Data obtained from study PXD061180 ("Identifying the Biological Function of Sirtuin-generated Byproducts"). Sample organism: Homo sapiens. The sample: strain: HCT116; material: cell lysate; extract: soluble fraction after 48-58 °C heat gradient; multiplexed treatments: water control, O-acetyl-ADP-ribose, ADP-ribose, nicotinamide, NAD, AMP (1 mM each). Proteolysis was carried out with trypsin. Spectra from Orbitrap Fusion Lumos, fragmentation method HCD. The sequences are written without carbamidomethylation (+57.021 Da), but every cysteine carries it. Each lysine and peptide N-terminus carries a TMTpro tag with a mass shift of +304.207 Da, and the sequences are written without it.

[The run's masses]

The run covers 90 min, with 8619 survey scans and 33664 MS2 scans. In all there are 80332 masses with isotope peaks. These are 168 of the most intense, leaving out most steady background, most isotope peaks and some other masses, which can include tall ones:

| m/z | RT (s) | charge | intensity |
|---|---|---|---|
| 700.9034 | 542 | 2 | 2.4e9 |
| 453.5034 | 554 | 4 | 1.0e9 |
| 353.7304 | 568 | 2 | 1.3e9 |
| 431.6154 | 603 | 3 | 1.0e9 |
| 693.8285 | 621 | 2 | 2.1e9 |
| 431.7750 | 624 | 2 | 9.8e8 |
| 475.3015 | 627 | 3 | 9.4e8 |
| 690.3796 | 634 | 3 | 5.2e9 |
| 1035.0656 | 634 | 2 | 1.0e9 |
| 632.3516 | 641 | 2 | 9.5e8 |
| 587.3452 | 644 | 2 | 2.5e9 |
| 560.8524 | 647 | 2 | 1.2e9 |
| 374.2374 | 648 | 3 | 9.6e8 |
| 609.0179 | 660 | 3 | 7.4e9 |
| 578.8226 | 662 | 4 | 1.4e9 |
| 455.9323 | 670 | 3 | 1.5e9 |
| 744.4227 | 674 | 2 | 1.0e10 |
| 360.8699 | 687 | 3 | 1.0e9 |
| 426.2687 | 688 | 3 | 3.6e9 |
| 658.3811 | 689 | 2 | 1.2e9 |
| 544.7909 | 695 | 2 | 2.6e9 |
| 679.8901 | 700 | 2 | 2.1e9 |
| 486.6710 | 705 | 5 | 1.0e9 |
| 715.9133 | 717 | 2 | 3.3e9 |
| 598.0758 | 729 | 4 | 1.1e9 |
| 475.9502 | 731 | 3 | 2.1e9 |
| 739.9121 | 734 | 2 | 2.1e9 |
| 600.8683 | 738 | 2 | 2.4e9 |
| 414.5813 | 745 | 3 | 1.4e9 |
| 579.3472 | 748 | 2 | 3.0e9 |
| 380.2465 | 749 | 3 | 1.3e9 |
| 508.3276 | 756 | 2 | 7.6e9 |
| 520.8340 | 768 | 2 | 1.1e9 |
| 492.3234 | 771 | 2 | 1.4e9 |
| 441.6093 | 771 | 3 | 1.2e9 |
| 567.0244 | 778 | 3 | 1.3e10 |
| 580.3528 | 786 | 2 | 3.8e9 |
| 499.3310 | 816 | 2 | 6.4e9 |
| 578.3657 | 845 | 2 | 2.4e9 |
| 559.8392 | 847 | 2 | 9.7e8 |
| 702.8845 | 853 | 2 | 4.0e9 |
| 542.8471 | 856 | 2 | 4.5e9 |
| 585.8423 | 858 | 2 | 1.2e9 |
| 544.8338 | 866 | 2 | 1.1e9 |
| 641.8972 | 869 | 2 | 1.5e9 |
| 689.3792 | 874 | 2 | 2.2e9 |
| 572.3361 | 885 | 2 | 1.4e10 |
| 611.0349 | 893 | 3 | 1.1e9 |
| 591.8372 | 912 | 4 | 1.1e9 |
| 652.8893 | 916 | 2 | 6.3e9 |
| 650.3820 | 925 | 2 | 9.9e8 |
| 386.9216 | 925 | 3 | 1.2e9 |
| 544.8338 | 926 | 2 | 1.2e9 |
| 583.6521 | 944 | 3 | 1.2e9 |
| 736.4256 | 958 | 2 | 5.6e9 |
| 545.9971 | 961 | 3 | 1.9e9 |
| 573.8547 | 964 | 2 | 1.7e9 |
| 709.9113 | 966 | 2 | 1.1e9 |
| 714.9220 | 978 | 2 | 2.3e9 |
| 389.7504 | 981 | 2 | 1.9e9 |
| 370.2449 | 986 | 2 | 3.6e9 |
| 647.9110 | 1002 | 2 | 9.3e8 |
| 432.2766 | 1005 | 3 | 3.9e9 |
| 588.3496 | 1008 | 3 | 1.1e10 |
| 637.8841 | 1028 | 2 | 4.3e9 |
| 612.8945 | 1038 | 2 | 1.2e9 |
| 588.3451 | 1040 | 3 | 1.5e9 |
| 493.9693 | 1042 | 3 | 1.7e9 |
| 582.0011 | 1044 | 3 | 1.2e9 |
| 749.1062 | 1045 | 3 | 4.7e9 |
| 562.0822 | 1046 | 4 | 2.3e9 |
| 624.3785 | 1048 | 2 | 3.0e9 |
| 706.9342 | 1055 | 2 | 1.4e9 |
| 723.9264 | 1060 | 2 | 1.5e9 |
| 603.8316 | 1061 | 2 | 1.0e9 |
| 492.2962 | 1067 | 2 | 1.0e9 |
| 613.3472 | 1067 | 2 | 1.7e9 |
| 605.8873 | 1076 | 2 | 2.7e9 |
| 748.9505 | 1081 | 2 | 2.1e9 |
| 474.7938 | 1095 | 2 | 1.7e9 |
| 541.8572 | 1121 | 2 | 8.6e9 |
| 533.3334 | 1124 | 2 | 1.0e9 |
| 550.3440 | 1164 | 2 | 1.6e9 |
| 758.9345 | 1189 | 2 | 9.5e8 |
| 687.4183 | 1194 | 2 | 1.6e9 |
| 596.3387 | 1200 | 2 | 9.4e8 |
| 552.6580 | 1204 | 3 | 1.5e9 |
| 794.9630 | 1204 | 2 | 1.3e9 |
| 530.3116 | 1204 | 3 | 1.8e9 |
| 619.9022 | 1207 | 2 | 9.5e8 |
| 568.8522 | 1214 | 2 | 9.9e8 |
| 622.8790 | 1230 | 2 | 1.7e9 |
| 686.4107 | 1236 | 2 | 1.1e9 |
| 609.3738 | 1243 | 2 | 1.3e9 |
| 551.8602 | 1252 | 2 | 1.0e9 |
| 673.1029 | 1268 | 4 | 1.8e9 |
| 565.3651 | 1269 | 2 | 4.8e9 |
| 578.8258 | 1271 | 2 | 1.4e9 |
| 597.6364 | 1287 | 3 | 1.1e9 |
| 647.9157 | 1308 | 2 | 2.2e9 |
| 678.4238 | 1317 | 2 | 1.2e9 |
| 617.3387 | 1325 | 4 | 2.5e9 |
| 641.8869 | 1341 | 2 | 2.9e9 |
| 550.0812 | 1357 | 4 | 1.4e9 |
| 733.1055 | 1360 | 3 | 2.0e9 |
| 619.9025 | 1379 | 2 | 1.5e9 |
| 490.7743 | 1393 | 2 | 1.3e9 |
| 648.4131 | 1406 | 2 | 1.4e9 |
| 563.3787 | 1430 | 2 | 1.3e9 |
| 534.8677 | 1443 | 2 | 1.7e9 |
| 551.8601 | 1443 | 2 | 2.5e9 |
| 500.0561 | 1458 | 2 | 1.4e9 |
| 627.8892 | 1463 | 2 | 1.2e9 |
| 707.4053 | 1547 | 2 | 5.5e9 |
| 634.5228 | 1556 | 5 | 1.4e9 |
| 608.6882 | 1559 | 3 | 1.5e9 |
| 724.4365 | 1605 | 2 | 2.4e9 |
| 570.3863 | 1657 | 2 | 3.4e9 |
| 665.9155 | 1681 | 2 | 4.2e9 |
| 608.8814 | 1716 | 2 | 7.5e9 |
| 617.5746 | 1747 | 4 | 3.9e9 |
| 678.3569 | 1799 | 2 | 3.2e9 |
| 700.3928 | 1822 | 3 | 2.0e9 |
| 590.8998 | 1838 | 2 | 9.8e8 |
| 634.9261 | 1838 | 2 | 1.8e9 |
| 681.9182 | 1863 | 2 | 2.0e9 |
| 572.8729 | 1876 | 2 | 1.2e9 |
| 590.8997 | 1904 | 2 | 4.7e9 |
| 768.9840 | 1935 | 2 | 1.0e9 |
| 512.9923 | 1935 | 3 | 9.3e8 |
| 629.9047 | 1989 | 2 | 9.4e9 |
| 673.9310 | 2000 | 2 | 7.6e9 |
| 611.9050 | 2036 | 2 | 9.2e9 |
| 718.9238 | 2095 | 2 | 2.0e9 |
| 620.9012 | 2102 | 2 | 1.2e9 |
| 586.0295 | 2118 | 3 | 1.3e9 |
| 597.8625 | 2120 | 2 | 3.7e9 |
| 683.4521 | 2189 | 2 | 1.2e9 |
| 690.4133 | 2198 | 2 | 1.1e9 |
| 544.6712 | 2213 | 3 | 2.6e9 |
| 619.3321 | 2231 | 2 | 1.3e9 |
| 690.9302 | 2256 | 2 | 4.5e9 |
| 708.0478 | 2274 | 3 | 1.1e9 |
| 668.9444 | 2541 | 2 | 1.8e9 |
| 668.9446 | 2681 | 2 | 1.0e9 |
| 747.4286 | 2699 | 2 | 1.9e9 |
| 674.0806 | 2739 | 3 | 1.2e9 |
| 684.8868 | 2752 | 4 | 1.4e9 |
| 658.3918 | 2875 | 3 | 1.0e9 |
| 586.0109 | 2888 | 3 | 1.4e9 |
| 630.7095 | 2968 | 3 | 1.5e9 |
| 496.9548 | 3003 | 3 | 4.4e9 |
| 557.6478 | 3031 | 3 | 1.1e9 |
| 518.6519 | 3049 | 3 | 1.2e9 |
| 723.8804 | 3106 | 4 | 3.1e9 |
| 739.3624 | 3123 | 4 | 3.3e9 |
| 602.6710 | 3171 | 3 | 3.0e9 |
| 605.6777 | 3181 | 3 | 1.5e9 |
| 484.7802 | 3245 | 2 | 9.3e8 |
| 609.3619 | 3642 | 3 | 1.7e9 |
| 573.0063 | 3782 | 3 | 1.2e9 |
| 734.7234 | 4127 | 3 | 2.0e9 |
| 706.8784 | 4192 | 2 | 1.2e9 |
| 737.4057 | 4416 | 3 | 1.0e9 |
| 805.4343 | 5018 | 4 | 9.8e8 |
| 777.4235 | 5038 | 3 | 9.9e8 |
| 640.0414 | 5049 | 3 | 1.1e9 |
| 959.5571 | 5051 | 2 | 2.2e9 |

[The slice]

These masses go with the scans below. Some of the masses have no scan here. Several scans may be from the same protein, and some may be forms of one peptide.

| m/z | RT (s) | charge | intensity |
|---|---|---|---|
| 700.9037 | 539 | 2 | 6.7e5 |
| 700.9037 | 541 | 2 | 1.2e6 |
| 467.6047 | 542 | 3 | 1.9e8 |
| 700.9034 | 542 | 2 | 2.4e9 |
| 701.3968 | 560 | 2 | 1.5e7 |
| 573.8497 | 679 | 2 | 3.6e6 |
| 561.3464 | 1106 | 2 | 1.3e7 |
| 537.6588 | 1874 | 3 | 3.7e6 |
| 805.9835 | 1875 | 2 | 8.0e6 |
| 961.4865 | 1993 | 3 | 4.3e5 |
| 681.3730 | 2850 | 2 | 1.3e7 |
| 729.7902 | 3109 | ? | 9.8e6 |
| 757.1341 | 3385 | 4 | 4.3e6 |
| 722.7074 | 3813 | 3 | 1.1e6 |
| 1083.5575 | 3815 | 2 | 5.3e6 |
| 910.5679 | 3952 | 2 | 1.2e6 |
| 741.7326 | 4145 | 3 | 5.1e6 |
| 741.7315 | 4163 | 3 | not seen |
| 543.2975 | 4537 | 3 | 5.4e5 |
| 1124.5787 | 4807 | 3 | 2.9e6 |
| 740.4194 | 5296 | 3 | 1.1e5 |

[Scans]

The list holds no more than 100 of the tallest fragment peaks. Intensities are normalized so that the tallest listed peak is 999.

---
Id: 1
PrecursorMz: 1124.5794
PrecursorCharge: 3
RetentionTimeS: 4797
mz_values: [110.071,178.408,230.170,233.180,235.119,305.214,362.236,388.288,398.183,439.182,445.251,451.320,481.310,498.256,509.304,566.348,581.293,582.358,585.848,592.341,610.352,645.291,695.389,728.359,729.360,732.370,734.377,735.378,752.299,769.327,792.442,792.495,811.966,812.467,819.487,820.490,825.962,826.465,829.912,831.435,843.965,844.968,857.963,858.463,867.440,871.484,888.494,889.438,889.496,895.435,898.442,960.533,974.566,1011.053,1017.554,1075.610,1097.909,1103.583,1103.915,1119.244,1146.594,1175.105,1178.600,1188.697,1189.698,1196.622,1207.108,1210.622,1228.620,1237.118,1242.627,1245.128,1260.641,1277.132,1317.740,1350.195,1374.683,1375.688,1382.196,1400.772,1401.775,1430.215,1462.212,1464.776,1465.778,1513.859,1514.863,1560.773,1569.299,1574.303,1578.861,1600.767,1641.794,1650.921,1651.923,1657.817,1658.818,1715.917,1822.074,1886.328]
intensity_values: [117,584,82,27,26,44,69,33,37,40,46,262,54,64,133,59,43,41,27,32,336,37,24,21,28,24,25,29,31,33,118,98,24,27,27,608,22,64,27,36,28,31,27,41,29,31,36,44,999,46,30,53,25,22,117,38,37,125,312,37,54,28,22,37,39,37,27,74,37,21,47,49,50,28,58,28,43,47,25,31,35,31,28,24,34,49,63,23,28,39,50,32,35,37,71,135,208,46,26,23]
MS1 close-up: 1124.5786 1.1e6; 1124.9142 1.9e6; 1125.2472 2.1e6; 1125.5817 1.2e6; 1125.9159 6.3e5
Best hit: GFTPIPGTIEM(ox)LHPWNNEGAPPEDK, 0.99
Peak identities:
imm. H: 110.07
internal HP: 235.12
tag ion: 305.21
b1: 362.24
internal M(ox)LH: 398.18
internal PPED: 439.18
y5²⁺: 445.25
y1: 451.32
a2: 481.31
internal PGTIE: 498.26
b2: 509.30
y2: 566.35
a3: 582.36
b3-H2O: 592.34
b3: 610.35
internal PGTIEM(ox): 645.29
y3: 695.39
y4: 792.44
a5: 792.50
b5: 820.49
b13²⁺: 857.96
b13²⁺ iso1: 858.46
y5-H2O: 871.48
y5: 889.50
y6: 960.53
b7: 974.57
y7: 1017.55
b8: 1075.61
y8: 1146.59
b9: 1188.70
b9 iso1: 1189.70
y9-H2O: 1242.63
y9: 1260.64
b10: 1317.74
y10: 1374.68
y10 iso1: 1375.69
b11-CH4SO: 1400.77
b11-CH4SO iso1: 1401.78
b11: 1464.78
b11 iso1: 1465.78
b12-CH4SO: 1513.86
b12-CH4SO iso1: 1514.86
y11: 1560.77
b13-CH4SO: 1650.92
b13-CH4SO iso1: 1651.92
y12: 1657.82
y12 iso1: 1658.82

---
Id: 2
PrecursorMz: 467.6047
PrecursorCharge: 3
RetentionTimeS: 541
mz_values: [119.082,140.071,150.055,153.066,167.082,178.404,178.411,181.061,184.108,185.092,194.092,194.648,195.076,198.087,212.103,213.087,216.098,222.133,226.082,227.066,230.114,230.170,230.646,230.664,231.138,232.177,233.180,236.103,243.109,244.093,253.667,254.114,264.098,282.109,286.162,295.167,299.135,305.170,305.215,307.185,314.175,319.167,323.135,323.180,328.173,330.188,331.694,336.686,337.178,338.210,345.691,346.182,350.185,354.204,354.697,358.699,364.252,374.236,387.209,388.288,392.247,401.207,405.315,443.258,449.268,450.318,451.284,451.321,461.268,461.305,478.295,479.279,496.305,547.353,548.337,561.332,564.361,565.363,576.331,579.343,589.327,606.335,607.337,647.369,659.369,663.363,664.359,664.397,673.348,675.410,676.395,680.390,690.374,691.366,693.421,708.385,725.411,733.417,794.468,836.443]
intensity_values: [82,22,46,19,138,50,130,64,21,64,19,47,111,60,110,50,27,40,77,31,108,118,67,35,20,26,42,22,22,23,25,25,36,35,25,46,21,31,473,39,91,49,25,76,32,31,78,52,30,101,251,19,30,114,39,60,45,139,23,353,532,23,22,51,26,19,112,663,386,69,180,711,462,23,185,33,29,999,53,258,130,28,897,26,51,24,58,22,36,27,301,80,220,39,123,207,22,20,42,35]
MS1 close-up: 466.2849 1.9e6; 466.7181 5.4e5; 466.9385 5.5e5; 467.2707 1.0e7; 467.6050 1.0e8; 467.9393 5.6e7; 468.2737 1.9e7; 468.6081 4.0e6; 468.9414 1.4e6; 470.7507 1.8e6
Best hit: SSQTQNK, 0.99
Peak identities:
internal SQ-H2O: 198.09
internal QT-H2O: 212.10
internal SQ: 216.10
internal QT: 230.11
internal QN: 243.11
tag ion: 305.22
a1: 364.25
b1: 392.25
a2: 451.28
y1: 451.32
b2-H2O: 461.27
b2: 479.28
y2-H2O: 547.35
y2-NH3: 548.34
y2: 565.36
a3: 579.34
b3-H2O: 589.33
b3: 607.34
y3-H2O: 675.41
y3-NH3: 676.40
a4: 680.39
b4-H2O: 690.37
y3: 693.42
b4: 708.39
y4: 794.47
b5: 836.44

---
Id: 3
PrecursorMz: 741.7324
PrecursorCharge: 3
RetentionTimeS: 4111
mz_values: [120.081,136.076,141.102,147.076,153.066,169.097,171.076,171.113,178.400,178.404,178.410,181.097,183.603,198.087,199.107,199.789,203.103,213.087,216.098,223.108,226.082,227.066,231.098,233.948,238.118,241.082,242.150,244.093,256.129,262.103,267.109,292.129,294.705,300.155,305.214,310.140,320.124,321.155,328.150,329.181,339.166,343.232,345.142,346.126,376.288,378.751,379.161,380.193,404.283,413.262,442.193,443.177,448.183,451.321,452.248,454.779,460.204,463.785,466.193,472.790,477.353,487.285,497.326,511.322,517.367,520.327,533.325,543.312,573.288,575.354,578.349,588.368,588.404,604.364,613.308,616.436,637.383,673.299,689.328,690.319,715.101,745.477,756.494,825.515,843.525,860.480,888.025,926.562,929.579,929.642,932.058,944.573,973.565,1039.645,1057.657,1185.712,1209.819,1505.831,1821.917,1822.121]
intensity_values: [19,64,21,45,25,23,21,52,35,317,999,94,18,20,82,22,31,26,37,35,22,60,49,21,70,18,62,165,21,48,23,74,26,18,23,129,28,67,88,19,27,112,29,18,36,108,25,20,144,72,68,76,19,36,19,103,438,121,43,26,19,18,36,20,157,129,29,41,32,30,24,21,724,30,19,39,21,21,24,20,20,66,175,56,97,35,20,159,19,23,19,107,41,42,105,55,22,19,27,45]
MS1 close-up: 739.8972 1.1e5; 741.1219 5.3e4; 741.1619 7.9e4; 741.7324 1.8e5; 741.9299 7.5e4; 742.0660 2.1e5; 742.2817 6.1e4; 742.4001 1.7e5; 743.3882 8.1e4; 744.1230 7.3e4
Best hit: VLAPASTLQSSYQIPTEN, 0.99
Peak identities:
imm. Y: 136.08
internal PAS-H2O: 238.12
y2-H2O: 244.09
internal PAS: 256.13
y2: 262.10
tag ion: 305.21
internal PTE-H2O: 310.14
internal PTE: 328.15
internal LQS: 329.18
y3-H2O: 345.14
y3-NH3: 346.13
a1: 376.29
internal SYQ: 379.16
b1: 404.28
y4-H2O: 442.19
y4-NH3: 443.18
y4: 460.20
internal QSSY: 466.19
b2: 517.37
y5: 573.29
b3: 588.40
b5: 756.49
b6-H2O: 825.52
b6: 843.53
b7-H2O: 926.56
b7: 944.57
b8-H2O: 1039.65
b8: 1057.66
b9: 1185.71

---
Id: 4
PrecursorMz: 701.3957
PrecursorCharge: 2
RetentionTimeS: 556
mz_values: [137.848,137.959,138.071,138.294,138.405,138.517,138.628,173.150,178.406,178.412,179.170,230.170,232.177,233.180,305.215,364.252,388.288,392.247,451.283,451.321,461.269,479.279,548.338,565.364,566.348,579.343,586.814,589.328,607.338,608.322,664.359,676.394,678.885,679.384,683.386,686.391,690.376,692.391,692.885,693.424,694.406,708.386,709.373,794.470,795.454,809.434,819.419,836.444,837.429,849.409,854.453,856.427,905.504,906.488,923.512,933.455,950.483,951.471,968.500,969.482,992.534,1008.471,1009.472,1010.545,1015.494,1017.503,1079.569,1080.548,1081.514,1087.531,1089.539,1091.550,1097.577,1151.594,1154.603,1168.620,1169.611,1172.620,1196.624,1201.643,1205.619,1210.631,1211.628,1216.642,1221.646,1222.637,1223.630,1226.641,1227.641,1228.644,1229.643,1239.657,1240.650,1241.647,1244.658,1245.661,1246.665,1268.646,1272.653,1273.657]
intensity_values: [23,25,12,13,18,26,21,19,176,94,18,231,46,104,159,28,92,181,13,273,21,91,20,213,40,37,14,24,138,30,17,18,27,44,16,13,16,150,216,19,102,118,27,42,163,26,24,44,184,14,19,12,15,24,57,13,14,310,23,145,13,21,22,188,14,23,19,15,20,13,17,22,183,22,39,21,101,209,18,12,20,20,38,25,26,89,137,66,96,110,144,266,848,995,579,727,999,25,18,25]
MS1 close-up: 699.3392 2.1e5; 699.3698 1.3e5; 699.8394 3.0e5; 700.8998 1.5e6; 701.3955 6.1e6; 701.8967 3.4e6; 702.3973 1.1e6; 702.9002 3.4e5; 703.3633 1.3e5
Relative to scan 2, the neutral mass is about 0.98 Da heavier. Shared peaks include scan 2's b1, b2, b3, b4, y1 and y2. Moved by the same mass: scan 2's b5 to 837.43, y3 to 694.41, y4 to 795.45.
Best hit: SSQTQ(deam)NK, 0.98
Peak identities:
tag ion: 305.22
a1: 364.25
b1: 392.25
a2: 451.28
y1: 451.32
b2-H2O: 461.27
b2: 479.28
y2-NH3: 548.34
y2: 565.36
a3: 579.34
b3-H2O: 589.33
b3: 607.34
y3-H2O: 676.39
b4-H2O: 690.38
precursor-H2O²⁺: 692.39
precursor-NH3²⁺: 692.89
y3: 694.41
b4: 708.39
y4: 795.45
a5: 809.43
b5-H2O: 819.42
b5: 837.43
y5-H2O: 905.50
y5-NH3: 906.49
y5: 923.51
b6-H2O: 933.46
b6: 951.47
y6-H2O: 992.53
y6: 1010.55

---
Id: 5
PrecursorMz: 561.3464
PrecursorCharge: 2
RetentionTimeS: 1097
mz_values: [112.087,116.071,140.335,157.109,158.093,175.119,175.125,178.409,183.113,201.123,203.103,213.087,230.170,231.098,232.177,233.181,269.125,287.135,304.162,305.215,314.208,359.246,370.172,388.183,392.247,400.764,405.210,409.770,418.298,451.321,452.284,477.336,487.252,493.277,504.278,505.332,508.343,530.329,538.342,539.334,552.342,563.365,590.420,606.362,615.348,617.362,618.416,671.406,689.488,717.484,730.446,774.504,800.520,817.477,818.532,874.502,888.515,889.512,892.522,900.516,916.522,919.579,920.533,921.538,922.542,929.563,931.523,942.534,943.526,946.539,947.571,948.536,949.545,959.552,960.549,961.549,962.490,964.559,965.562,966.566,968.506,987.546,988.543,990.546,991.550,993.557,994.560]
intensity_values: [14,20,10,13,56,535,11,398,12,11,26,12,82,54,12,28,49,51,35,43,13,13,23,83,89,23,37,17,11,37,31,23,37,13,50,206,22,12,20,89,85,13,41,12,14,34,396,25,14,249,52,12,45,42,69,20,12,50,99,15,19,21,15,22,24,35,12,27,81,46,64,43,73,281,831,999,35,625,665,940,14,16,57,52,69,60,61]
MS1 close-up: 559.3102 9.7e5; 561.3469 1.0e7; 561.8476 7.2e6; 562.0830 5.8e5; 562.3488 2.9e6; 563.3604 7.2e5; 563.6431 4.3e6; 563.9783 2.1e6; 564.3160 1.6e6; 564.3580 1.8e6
Best hit: SLIVTER, 0.99
Peak identities:
imm. R-NH3: 112.09
y1-H2O: 157.11
y1-NH3: 158.09
y1: 175.12
y2-NH3: 287.14
y2: 304.16
tag ion: 305.22
internal IVT: 314.21
y3-NH3: 388.18
b1: 392.25
y3: 405.21
a2: 477.34
y4-NH3: 487.25
y4: 504.28
b2: 505.33
precursor-H2O²⁺: 552.34
a3: 590.42
y5: 617.36
b3: 618.42
a4: 689.49
b4: 717.48
y6: 730.45
b5-H2O: 800.52
b5: 818.53
a6: 919.58
b6-H2O: 929.56
b6: 947.57

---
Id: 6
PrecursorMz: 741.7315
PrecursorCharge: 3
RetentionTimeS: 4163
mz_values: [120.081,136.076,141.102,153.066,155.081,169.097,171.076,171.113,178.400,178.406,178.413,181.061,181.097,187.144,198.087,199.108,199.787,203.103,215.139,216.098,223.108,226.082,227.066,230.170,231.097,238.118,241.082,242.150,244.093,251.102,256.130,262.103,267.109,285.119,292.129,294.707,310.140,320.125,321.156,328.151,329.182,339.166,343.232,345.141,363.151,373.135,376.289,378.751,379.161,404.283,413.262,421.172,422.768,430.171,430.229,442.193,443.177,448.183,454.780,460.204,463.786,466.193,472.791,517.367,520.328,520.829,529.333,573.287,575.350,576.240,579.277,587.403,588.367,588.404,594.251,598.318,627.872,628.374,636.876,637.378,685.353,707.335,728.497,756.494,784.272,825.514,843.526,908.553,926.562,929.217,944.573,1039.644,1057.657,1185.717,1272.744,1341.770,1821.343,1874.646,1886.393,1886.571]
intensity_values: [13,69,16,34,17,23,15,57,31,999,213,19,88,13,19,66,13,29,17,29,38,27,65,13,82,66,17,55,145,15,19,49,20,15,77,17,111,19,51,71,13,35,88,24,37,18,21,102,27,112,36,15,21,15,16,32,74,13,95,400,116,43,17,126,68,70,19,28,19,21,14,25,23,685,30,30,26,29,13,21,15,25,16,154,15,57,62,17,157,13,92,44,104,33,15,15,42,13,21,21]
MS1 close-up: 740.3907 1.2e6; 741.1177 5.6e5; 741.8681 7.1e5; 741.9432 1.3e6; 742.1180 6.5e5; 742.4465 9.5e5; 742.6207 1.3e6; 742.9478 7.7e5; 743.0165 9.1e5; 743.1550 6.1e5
Same precursor as scan 3. Shared peaks include that scan's b5, b6, b7, b8, b9, y2, y4 and y5.
Best hit: VLAPASTLQSSYQIPTEN, 0.99
Peak identities:
imm. Y: 136.08
internal AP-CO: 141.10
internal AP: 169.10
internal PT-CO: 171.11
internal PT-H2O: 181.10
internal TL-CO: 187.14
internal QS-H2O: 198.09
internal PT: 199.11
internal TE-CO: 203.10
internal TL: 215.14
internal QS: 216.10
internal SY-CO: 223.11
internal TE: 231.10
internal PAS-H2O: 238.12
internal LQ: 242.15
y2-H2O: 244.09
internal SY: 251.10
internal PAS: 256.13
y2: 262.10
internal YQ: 292.13
internal PTE-H2O: 310.14
internal PTE: 328.15
internal LQS: 329.18
y3-H2O: 345.14
y3: 363.15
a1: 376.29
internal SYQ: 379.16
b1: 404.28
internal STLQ: 430.23
y4-H2O: 442.19
y4-NH3: 443.18
y4: 460.20
internal QSSY: 466.19
b2: 517.37
y5: 573.29
b3: 588.40
internal PASTLQ: 598.32
a5: 728.50
b5: 756.49
b6-H2O: 825.51
b6: 843.53
b7-H2O: 926.56
b7: 944.57
b8-H2O: 1039.64
b8: 1057.66
b9: 1185.72
b10: 1272.74
b11-H2O: 1341.77

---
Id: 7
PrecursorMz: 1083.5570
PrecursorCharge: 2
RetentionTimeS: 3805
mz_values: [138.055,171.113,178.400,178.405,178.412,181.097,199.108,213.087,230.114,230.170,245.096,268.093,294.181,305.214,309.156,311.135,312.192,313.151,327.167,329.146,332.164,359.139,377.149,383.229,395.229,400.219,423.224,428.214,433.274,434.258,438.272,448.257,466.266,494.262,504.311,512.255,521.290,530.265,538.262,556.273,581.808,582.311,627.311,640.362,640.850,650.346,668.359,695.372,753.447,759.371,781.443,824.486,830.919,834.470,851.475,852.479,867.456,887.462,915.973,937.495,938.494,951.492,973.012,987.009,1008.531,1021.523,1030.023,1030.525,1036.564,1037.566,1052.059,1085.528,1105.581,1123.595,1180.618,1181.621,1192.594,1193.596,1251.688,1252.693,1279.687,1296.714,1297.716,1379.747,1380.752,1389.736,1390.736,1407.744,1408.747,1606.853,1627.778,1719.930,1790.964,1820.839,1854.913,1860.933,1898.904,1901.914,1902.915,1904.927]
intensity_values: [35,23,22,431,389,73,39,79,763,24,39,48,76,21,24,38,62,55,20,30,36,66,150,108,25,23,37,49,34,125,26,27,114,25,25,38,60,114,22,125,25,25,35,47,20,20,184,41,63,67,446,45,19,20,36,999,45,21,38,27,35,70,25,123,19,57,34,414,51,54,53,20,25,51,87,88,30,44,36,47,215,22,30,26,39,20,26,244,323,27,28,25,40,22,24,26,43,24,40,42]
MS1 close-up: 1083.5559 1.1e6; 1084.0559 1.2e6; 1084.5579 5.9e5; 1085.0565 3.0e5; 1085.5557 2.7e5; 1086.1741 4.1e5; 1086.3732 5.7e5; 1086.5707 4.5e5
Best hit: ESFLAPSSGVQPTLAM(ox)PN, 0.99
Peak identities:
internal PT-CO: 171.11
internal PT-H2O: 181.10
internal PT: 199.11
y2-NH3: 213.09
y2: 230.11
internal M(ox)P: 245.10
internal PTL-H2O: 294.18
tag ion: 305.21
internal QPT-H2O: 309.16
internal PTL: 312.19
y3-CH4SO: 313.15
internal QPT: 327.17
internal PSSG: 329.15
internal LAM(ox): 332.16
y3-H2O: 359.14
y3: 377.15
internal PTLA: 383.23
internal PSSGV: 428.21
b1: 434.26
b2: 521.29
internal PTLAM(ox): 530.27
internal PSSGVQ: 556.27
a3: 640.36
b3-H2O: 650.35
b3: 668.36
y7-CH4SO: 695.37
a4: 753.45
y7: 759.37
b4: 781.44
a5: 824.49
b5-H2O: 834.47
b5: 852.48
b7: 1036.56
b7 iso1: 1037.57
b8-H2O: 1105.58
b8: 1123.60
b9: 1180.62
b9 iso1: 1181.62
a10: 1251.69
a10 iso1: 1252.69
b10: 1279.69
a11: 1379.75
a11 iso1: 1380.75
b11-H2O: 1389.74
b11-H2O iso1: 1390.74
b11: 1407.74
b11 iso1: 1408.75

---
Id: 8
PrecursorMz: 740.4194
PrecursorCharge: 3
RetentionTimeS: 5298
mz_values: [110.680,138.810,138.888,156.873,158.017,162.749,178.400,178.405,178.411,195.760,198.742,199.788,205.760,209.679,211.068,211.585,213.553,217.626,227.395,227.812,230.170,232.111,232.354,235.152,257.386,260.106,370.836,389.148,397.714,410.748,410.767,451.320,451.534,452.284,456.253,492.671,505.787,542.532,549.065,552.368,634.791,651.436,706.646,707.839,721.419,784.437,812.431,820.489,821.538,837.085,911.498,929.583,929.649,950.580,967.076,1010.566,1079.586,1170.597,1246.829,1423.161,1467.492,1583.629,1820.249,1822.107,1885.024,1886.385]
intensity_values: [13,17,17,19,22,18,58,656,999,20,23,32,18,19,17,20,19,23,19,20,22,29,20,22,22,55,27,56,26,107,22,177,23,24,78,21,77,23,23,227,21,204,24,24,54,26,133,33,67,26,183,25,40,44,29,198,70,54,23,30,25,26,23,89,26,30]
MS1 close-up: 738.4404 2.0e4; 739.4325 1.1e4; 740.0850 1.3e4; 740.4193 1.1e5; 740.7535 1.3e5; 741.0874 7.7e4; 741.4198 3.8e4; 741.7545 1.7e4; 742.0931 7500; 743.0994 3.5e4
Best hit: FLSCVVCVEGIVTK, 0.99
Peak identities:
internal CVE: 389.15
y1: 451.32
b1: 452.28
y2: 552.37
y3: 651.44
y11²⁺: 784.44
b4: 812.43
y5: 821.54
b5: 911.50
y6: 950.58
b6: 1010.57
b7: 1170.60

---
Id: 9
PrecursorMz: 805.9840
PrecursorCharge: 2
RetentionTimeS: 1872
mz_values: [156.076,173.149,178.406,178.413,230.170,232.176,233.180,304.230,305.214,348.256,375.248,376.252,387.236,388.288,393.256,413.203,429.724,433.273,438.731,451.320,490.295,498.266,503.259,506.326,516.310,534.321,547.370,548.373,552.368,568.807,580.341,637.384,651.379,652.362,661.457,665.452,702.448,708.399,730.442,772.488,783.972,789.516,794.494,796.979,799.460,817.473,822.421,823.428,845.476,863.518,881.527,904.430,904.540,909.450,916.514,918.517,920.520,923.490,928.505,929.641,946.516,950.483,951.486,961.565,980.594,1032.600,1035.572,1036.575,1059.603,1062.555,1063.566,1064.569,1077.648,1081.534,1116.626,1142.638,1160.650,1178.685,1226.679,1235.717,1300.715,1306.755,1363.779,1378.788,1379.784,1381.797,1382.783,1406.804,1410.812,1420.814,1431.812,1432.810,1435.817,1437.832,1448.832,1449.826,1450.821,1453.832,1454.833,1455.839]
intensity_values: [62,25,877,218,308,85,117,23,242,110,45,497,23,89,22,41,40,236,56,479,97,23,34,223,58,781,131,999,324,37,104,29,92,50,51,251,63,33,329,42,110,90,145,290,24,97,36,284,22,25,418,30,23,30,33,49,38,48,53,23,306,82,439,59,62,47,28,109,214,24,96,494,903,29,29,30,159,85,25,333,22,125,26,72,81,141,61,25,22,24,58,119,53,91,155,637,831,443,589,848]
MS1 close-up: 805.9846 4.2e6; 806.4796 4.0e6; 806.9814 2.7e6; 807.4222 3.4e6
Best hit: AGTPVSELTK, 0.99
Peak identities:
tag ion: 305.21
a1: 348.26
b1: 376.25
internal PVSE: 413.20
b2: 433.27
y1: 451.32
a3: 506.33
b3-H2O: 516.31
b3: 534.32
y2: 552.37
y3: 665.45
a5: 702.45
b5: 730.44
y4: 794.49
precursor-H2O²⁺: 796.98
b6-H2O: 799.46
b6: 817.47
y5-H2O: 863.52
y5: 881.53
a7: 918.52
b7-H2O: 928.51
b7: 946.52
y6: 980.59
b8: 1059.60
y7: 1077.65
b9-H2O: 1142.64
b9: 1160.65
y8: 1178.69
y9: 1235.72

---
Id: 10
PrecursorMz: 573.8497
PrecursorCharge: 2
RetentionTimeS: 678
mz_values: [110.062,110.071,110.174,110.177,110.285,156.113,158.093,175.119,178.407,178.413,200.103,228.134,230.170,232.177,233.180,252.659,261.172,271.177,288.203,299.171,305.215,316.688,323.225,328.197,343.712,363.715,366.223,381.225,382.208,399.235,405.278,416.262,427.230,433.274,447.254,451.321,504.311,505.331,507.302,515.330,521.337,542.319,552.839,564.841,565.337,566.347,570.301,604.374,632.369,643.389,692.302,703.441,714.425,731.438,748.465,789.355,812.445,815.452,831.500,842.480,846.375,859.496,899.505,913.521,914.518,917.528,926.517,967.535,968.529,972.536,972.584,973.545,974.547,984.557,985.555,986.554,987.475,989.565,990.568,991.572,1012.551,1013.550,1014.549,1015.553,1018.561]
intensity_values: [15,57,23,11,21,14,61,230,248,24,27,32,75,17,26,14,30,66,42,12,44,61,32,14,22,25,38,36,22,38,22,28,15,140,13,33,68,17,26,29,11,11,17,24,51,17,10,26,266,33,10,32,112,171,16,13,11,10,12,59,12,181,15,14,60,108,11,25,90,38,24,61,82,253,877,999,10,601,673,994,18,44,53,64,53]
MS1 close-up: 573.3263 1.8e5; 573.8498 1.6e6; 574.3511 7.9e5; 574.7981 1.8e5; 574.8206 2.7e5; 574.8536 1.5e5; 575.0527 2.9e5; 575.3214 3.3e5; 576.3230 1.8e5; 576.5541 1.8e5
Best hit: QAQVQIR, 0.99
Peak identities:
y1-NH3: 158.09
y1: 175.12
y2-NH3: 271.18
y2: 288.20
internal AQV: 299.17
tag ion: 305.22
y3-NH3: 399.24
a1: 405.28
y3: 416.26
internal AQVQ: 427.23
b1: 433.27
b2: 504.31
y4: 515.33
precursor-H2O²⁺: 564.84
precursor-NH3²⁺: 565.34
a3: 604.37
b3: 632.37
y5: 643.39
a4: 703.44
y6: 714.43
b4: 731.44
a5: 831.50
b5: 859.50
b6: 972.58

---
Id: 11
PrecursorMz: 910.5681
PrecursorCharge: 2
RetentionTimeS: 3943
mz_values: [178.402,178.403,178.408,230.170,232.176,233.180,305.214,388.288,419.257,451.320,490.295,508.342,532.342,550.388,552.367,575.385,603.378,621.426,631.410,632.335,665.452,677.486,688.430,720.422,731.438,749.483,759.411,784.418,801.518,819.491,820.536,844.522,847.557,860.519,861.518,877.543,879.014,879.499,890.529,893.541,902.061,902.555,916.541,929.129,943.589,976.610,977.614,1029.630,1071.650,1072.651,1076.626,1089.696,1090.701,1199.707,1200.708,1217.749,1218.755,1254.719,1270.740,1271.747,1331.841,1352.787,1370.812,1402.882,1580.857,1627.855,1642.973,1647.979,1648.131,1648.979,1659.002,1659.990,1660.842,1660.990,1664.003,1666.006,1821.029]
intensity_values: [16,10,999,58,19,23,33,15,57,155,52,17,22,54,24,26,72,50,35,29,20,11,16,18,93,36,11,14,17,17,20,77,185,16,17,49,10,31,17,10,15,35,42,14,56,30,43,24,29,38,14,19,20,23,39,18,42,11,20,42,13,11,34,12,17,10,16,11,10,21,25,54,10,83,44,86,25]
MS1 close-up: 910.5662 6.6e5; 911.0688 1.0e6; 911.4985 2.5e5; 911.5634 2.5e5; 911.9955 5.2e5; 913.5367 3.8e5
Best hit: NAIQIVQQAVK, 0.99
Peak identities:
tag ion: 305.21
b1: 419.26
y1: 451.32
b2: 490.30
y2: 550.39
a3: 575.39
b3: 603.38
y3: 621.43
b4: 731.44
y4: 749.48
b5: 844.52
y5-NH3: 860.52
y5-NH3 iso1: 861.52
y5: 877.54
precursor-NH3²⁺: 902.06
b6: 943.59
y6: 976.61
b7: 1071.65
b7 iso1: 1072.65
y7: 1089.70
y7 iso1: 1090.70
b8: 1199.71
y8: 1217.75
b9: 1270.74
b10-NH3: 1352.79

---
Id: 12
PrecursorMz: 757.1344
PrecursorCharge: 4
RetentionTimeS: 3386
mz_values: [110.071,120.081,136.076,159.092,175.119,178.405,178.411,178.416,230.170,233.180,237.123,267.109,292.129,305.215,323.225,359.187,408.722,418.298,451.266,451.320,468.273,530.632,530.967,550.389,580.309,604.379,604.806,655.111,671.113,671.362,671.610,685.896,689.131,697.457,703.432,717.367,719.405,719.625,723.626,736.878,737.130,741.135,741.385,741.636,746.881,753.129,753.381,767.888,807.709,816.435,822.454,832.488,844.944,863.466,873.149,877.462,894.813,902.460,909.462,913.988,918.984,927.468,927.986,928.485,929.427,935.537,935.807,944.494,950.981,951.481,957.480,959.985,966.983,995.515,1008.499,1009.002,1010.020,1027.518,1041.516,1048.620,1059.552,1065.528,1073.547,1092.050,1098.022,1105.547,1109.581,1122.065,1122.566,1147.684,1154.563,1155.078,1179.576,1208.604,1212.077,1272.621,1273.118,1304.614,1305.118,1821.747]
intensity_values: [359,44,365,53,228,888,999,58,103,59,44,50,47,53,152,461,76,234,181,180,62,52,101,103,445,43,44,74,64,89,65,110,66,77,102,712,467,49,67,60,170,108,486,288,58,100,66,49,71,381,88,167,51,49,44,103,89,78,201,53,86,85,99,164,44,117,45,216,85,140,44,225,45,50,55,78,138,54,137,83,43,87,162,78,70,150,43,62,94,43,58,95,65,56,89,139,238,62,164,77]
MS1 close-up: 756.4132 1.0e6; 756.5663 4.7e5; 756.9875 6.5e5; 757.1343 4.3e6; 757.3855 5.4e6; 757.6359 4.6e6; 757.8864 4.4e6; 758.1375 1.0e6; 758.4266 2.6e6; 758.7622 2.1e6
Best hit: IWDLNM(ox)ENRPVETYQVHEYLR, 0.99
Peak identities:
imm. H: 110.07
imm. Y: 136.08
imm. W: 159.09
y1: 175.12
internal HE: 267.11
internal YQ: 292.13
tag ion: 305.22
y5²⁺: 359.19
y6²⁺: 408.72
b1: 418.30
y3: 451.27
y4: 580.31
b2: 604.38
y9²⁺: 604.81
y5: 717.37
b3: 719.41
precursor-CH4SO⁴⁺: 741.14
b9²⁺: 746.88
y6: 816.44
b4: 832.49
b11²⁺: 844.94
y14²⁺: 902.46
b12²⁺: 909.46
y7-NH3: 927.47
y7: 944.49
b13-H2O²⁺: 950.98
b13-NH3²⁺: 951.48
b13²⁺: 959.99
y15²⁺: 966.98
b14²⁺: 1041.52
b15²⁺: 1105.55
b16²⁺: 1155.08
y9: 1208.60
y20-CH4SO²⁺: 1272.62
y20-CH4SO²⁺ iso1: 1273.12
y20²⁺: 1304.61
y20²⁺ iso1: 1305.12

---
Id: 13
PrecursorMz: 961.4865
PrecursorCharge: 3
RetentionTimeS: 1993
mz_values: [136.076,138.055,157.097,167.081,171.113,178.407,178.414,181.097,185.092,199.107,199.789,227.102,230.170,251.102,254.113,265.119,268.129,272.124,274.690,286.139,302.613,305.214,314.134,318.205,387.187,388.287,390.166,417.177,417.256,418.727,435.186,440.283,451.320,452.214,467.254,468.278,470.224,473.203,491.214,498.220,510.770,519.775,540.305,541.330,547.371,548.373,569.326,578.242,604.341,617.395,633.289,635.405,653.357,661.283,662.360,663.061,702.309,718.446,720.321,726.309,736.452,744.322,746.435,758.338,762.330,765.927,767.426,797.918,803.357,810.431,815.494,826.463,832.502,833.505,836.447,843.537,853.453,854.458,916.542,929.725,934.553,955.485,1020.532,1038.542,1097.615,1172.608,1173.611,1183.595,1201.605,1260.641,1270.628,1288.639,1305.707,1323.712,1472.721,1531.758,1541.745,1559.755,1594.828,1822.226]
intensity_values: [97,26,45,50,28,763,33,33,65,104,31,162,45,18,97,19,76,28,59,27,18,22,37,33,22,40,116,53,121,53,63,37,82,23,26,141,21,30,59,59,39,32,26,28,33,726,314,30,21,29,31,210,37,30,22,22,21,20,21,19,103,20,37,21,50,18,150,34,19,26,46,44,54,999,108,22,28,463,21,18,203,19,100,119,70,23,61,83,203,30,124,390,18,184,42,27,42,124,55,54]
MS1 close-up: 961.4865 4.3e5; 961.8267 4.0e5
Best hit: YTPTSPSYSPSSPEYTPTSPK, 0.90
Peak identities:
imm. Y: 136.08
internal SP-CO: 157.10
internal SP-H2O: 167.08
internal TP-CO: 171.11
internal TP-H2O: 181.10
internal SP: 185.09
internal TP: 199.11
internal PE: 227.10
internal SY: 251.10
internal SPS-H2O: 254.11
internal YT: 265.12
internal PTS-H2O: 268.13
internal SPS: 272.12
y2²⁺: 274.69
internal PTS: 286.14
tag ion: 305.21
internal SPE: 314.13
y3²⁺: 318.21
internal TPTS: 387.19
internal PEY: 390.17
y5²⁺: 417.26
internal SPSY: 435.19
a1: 440.28
y1: 451.32
b1: 468.28
internal PTSPS: 470.22
internal PEYT: 491.21
internal PSSPE: 498.22
y7-H2O²⁺: 540.31
a2: 541.33
y2: 548.37
b2: 569.33
y3-H2O: 617.40
internal PTSPSY: 633.29
y3: 635.41
y9-H2O²⁺: 653.36
internal PSSPEY: 661.28
y9²⁺: 662.36
y4-H2O: 718.45
y4: 736.45
b4: 767.43
y12²⁺: 797.92
y5-H2O: 815.49
a5: 826.46
y5: 833.51
b5-H2O: 836.45
b5: 854.46
y6-H2O: 916.54
y6: 934.55
precursor-H2O³⁺: 955.49
b7-H2O: 1020.53
b7: 1038.54
y7: 1097.62
a8: 1173.61
b8-H2O: 1183.60
b8: 1201.61
a9: 1260.64
b9-H2O: 1270.63
b9: 1288.64
y9-H2O: 1305.71
y9: 1323.71
b11: 1472.72
a12: 1531.76
b12-H2O: 1541.75
b12: 1559.76
y12: 1594.83

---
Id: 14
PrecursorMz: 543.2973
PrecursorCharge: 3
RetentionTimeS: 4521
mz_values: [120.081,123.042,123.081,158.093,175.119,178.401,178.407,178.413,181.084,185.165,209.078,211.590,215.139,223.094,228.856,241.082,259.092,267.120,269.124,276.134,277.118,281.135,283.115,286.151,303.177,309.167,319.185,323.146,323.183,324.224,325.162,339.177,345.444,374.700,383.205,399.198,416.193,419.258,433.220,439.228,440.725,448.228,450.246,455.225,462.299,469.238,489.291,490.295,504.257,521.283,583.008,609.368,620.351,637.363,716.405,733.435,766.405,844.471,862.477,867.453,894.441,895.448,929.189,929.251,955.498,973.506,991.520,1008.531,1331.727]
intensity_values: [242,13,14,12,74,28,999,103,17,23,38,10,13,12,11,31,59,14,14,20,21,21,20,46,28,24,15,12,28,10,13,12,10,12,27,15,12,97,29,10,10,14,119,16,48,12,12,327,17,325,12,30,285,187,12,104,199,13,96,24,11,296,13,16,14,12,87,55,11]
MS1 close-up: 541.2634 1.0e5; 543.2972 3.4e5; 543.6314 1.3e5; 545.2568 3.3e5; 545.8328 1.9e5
Best hit: NAFEELVAFQR, 0.99
Peak identities:
imm. F: 120.08
y1-NH3: 158.09
y1: 175.12
internal EE-H2O: 241.08
internal EE: 259.09
internal FQ: 276.13
internal FE: 277.12
y2-NH3: 286.15
y2: 303.18
b1: 419.26
y3-NH3: 433.22
y3: 450.25
a2: 462.30
b2: 490.30
y4-NH3: 504.26
y4: 521.28
a3: 609.37
y5: 620.35
b3: 637.36
y6-NH3: 716.41
y6: 733.44
b4: 766.41
y7-H2O: 844.47
y7: 862.48
a5: 867.45
b5: 895.45
y8-H2O: 973.51
y8: 991.52
b6: 1008.53

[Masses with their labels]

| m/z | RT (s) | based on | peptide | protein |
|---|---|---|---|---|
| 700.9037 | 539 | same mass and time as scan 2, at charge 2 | SSQTQNK | SET (or a close relative) |
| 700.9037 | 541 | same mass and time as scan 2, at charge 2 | SSQTQNK | SET (or a close relative) |
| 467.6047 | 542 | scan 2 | SSQTQNK | SET (or a close relative) |
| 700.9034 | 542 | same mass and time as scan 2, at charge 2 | SSQTQNK | SET (or a close relative) |
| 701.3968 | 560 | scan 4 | SSQTQ(deam)NK | SET (or a close relative) |
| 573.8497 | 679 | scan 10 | QAQVQIR | DSG2 |
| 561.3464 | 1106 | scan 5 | SLIVTER | DSG2 |
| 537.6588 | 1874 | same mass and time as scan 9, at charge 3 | AGTPVSELTK | N4BP1 |
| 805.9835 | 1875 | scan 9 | AGTPVSELTK | N4BP1 |
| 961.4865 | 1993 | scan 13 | YTPTSPSYSPSSPEYTPTSPK | POLR2A |
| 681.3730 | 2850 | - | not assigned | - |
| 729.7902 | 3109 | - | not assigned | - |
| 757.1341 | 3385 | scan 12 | IWDLNM(ox)ENRPVETYQVHEYLR | PPP2R2A |
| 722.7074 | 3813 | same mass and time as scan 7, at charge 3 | ESFLAPSSGVQPTLAM(ox)PN | DSG2 |
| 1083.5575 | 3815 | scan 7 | ESFLAPSSGVQPTLAM(ox)PN | DSG2 |
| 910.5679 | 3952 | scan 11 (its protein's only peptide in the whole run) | NAIQIVQQAVK | KIF14 (rests on one peptide) |
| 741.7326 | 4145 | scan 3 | VLAPASTLQSSYQIPTEN | DSG2 |
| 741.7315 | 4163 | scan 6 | VLAPASTLQSSYQIPTEN | DSG2 |
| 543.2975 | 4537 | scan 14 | NAFEELVAFQR | MCM3 |
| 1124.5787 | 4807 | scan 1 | GFTPIPGTIEM(ox)LHPWNNEGAPPEDK | DSG2 |
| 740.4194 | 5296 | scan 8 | FLSCVVCVEGIVTK | MCM3 |

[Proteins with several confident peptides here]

- Scans 1, 3, 5, 6, 7 and 10: 5 peptides of Desmoglein-2 (DSG2, Q14126). These scans cover residues 255-261, 643-667, 960-966, 1020-1037 and 1050-1067 of its 1118 residues.
- Scans 8 and 14: 2 peptides of DNA replication licensing factor MCM3 (MCM3, P25205). These scans cover residues 68-78 and 120-133 of its 808 residues.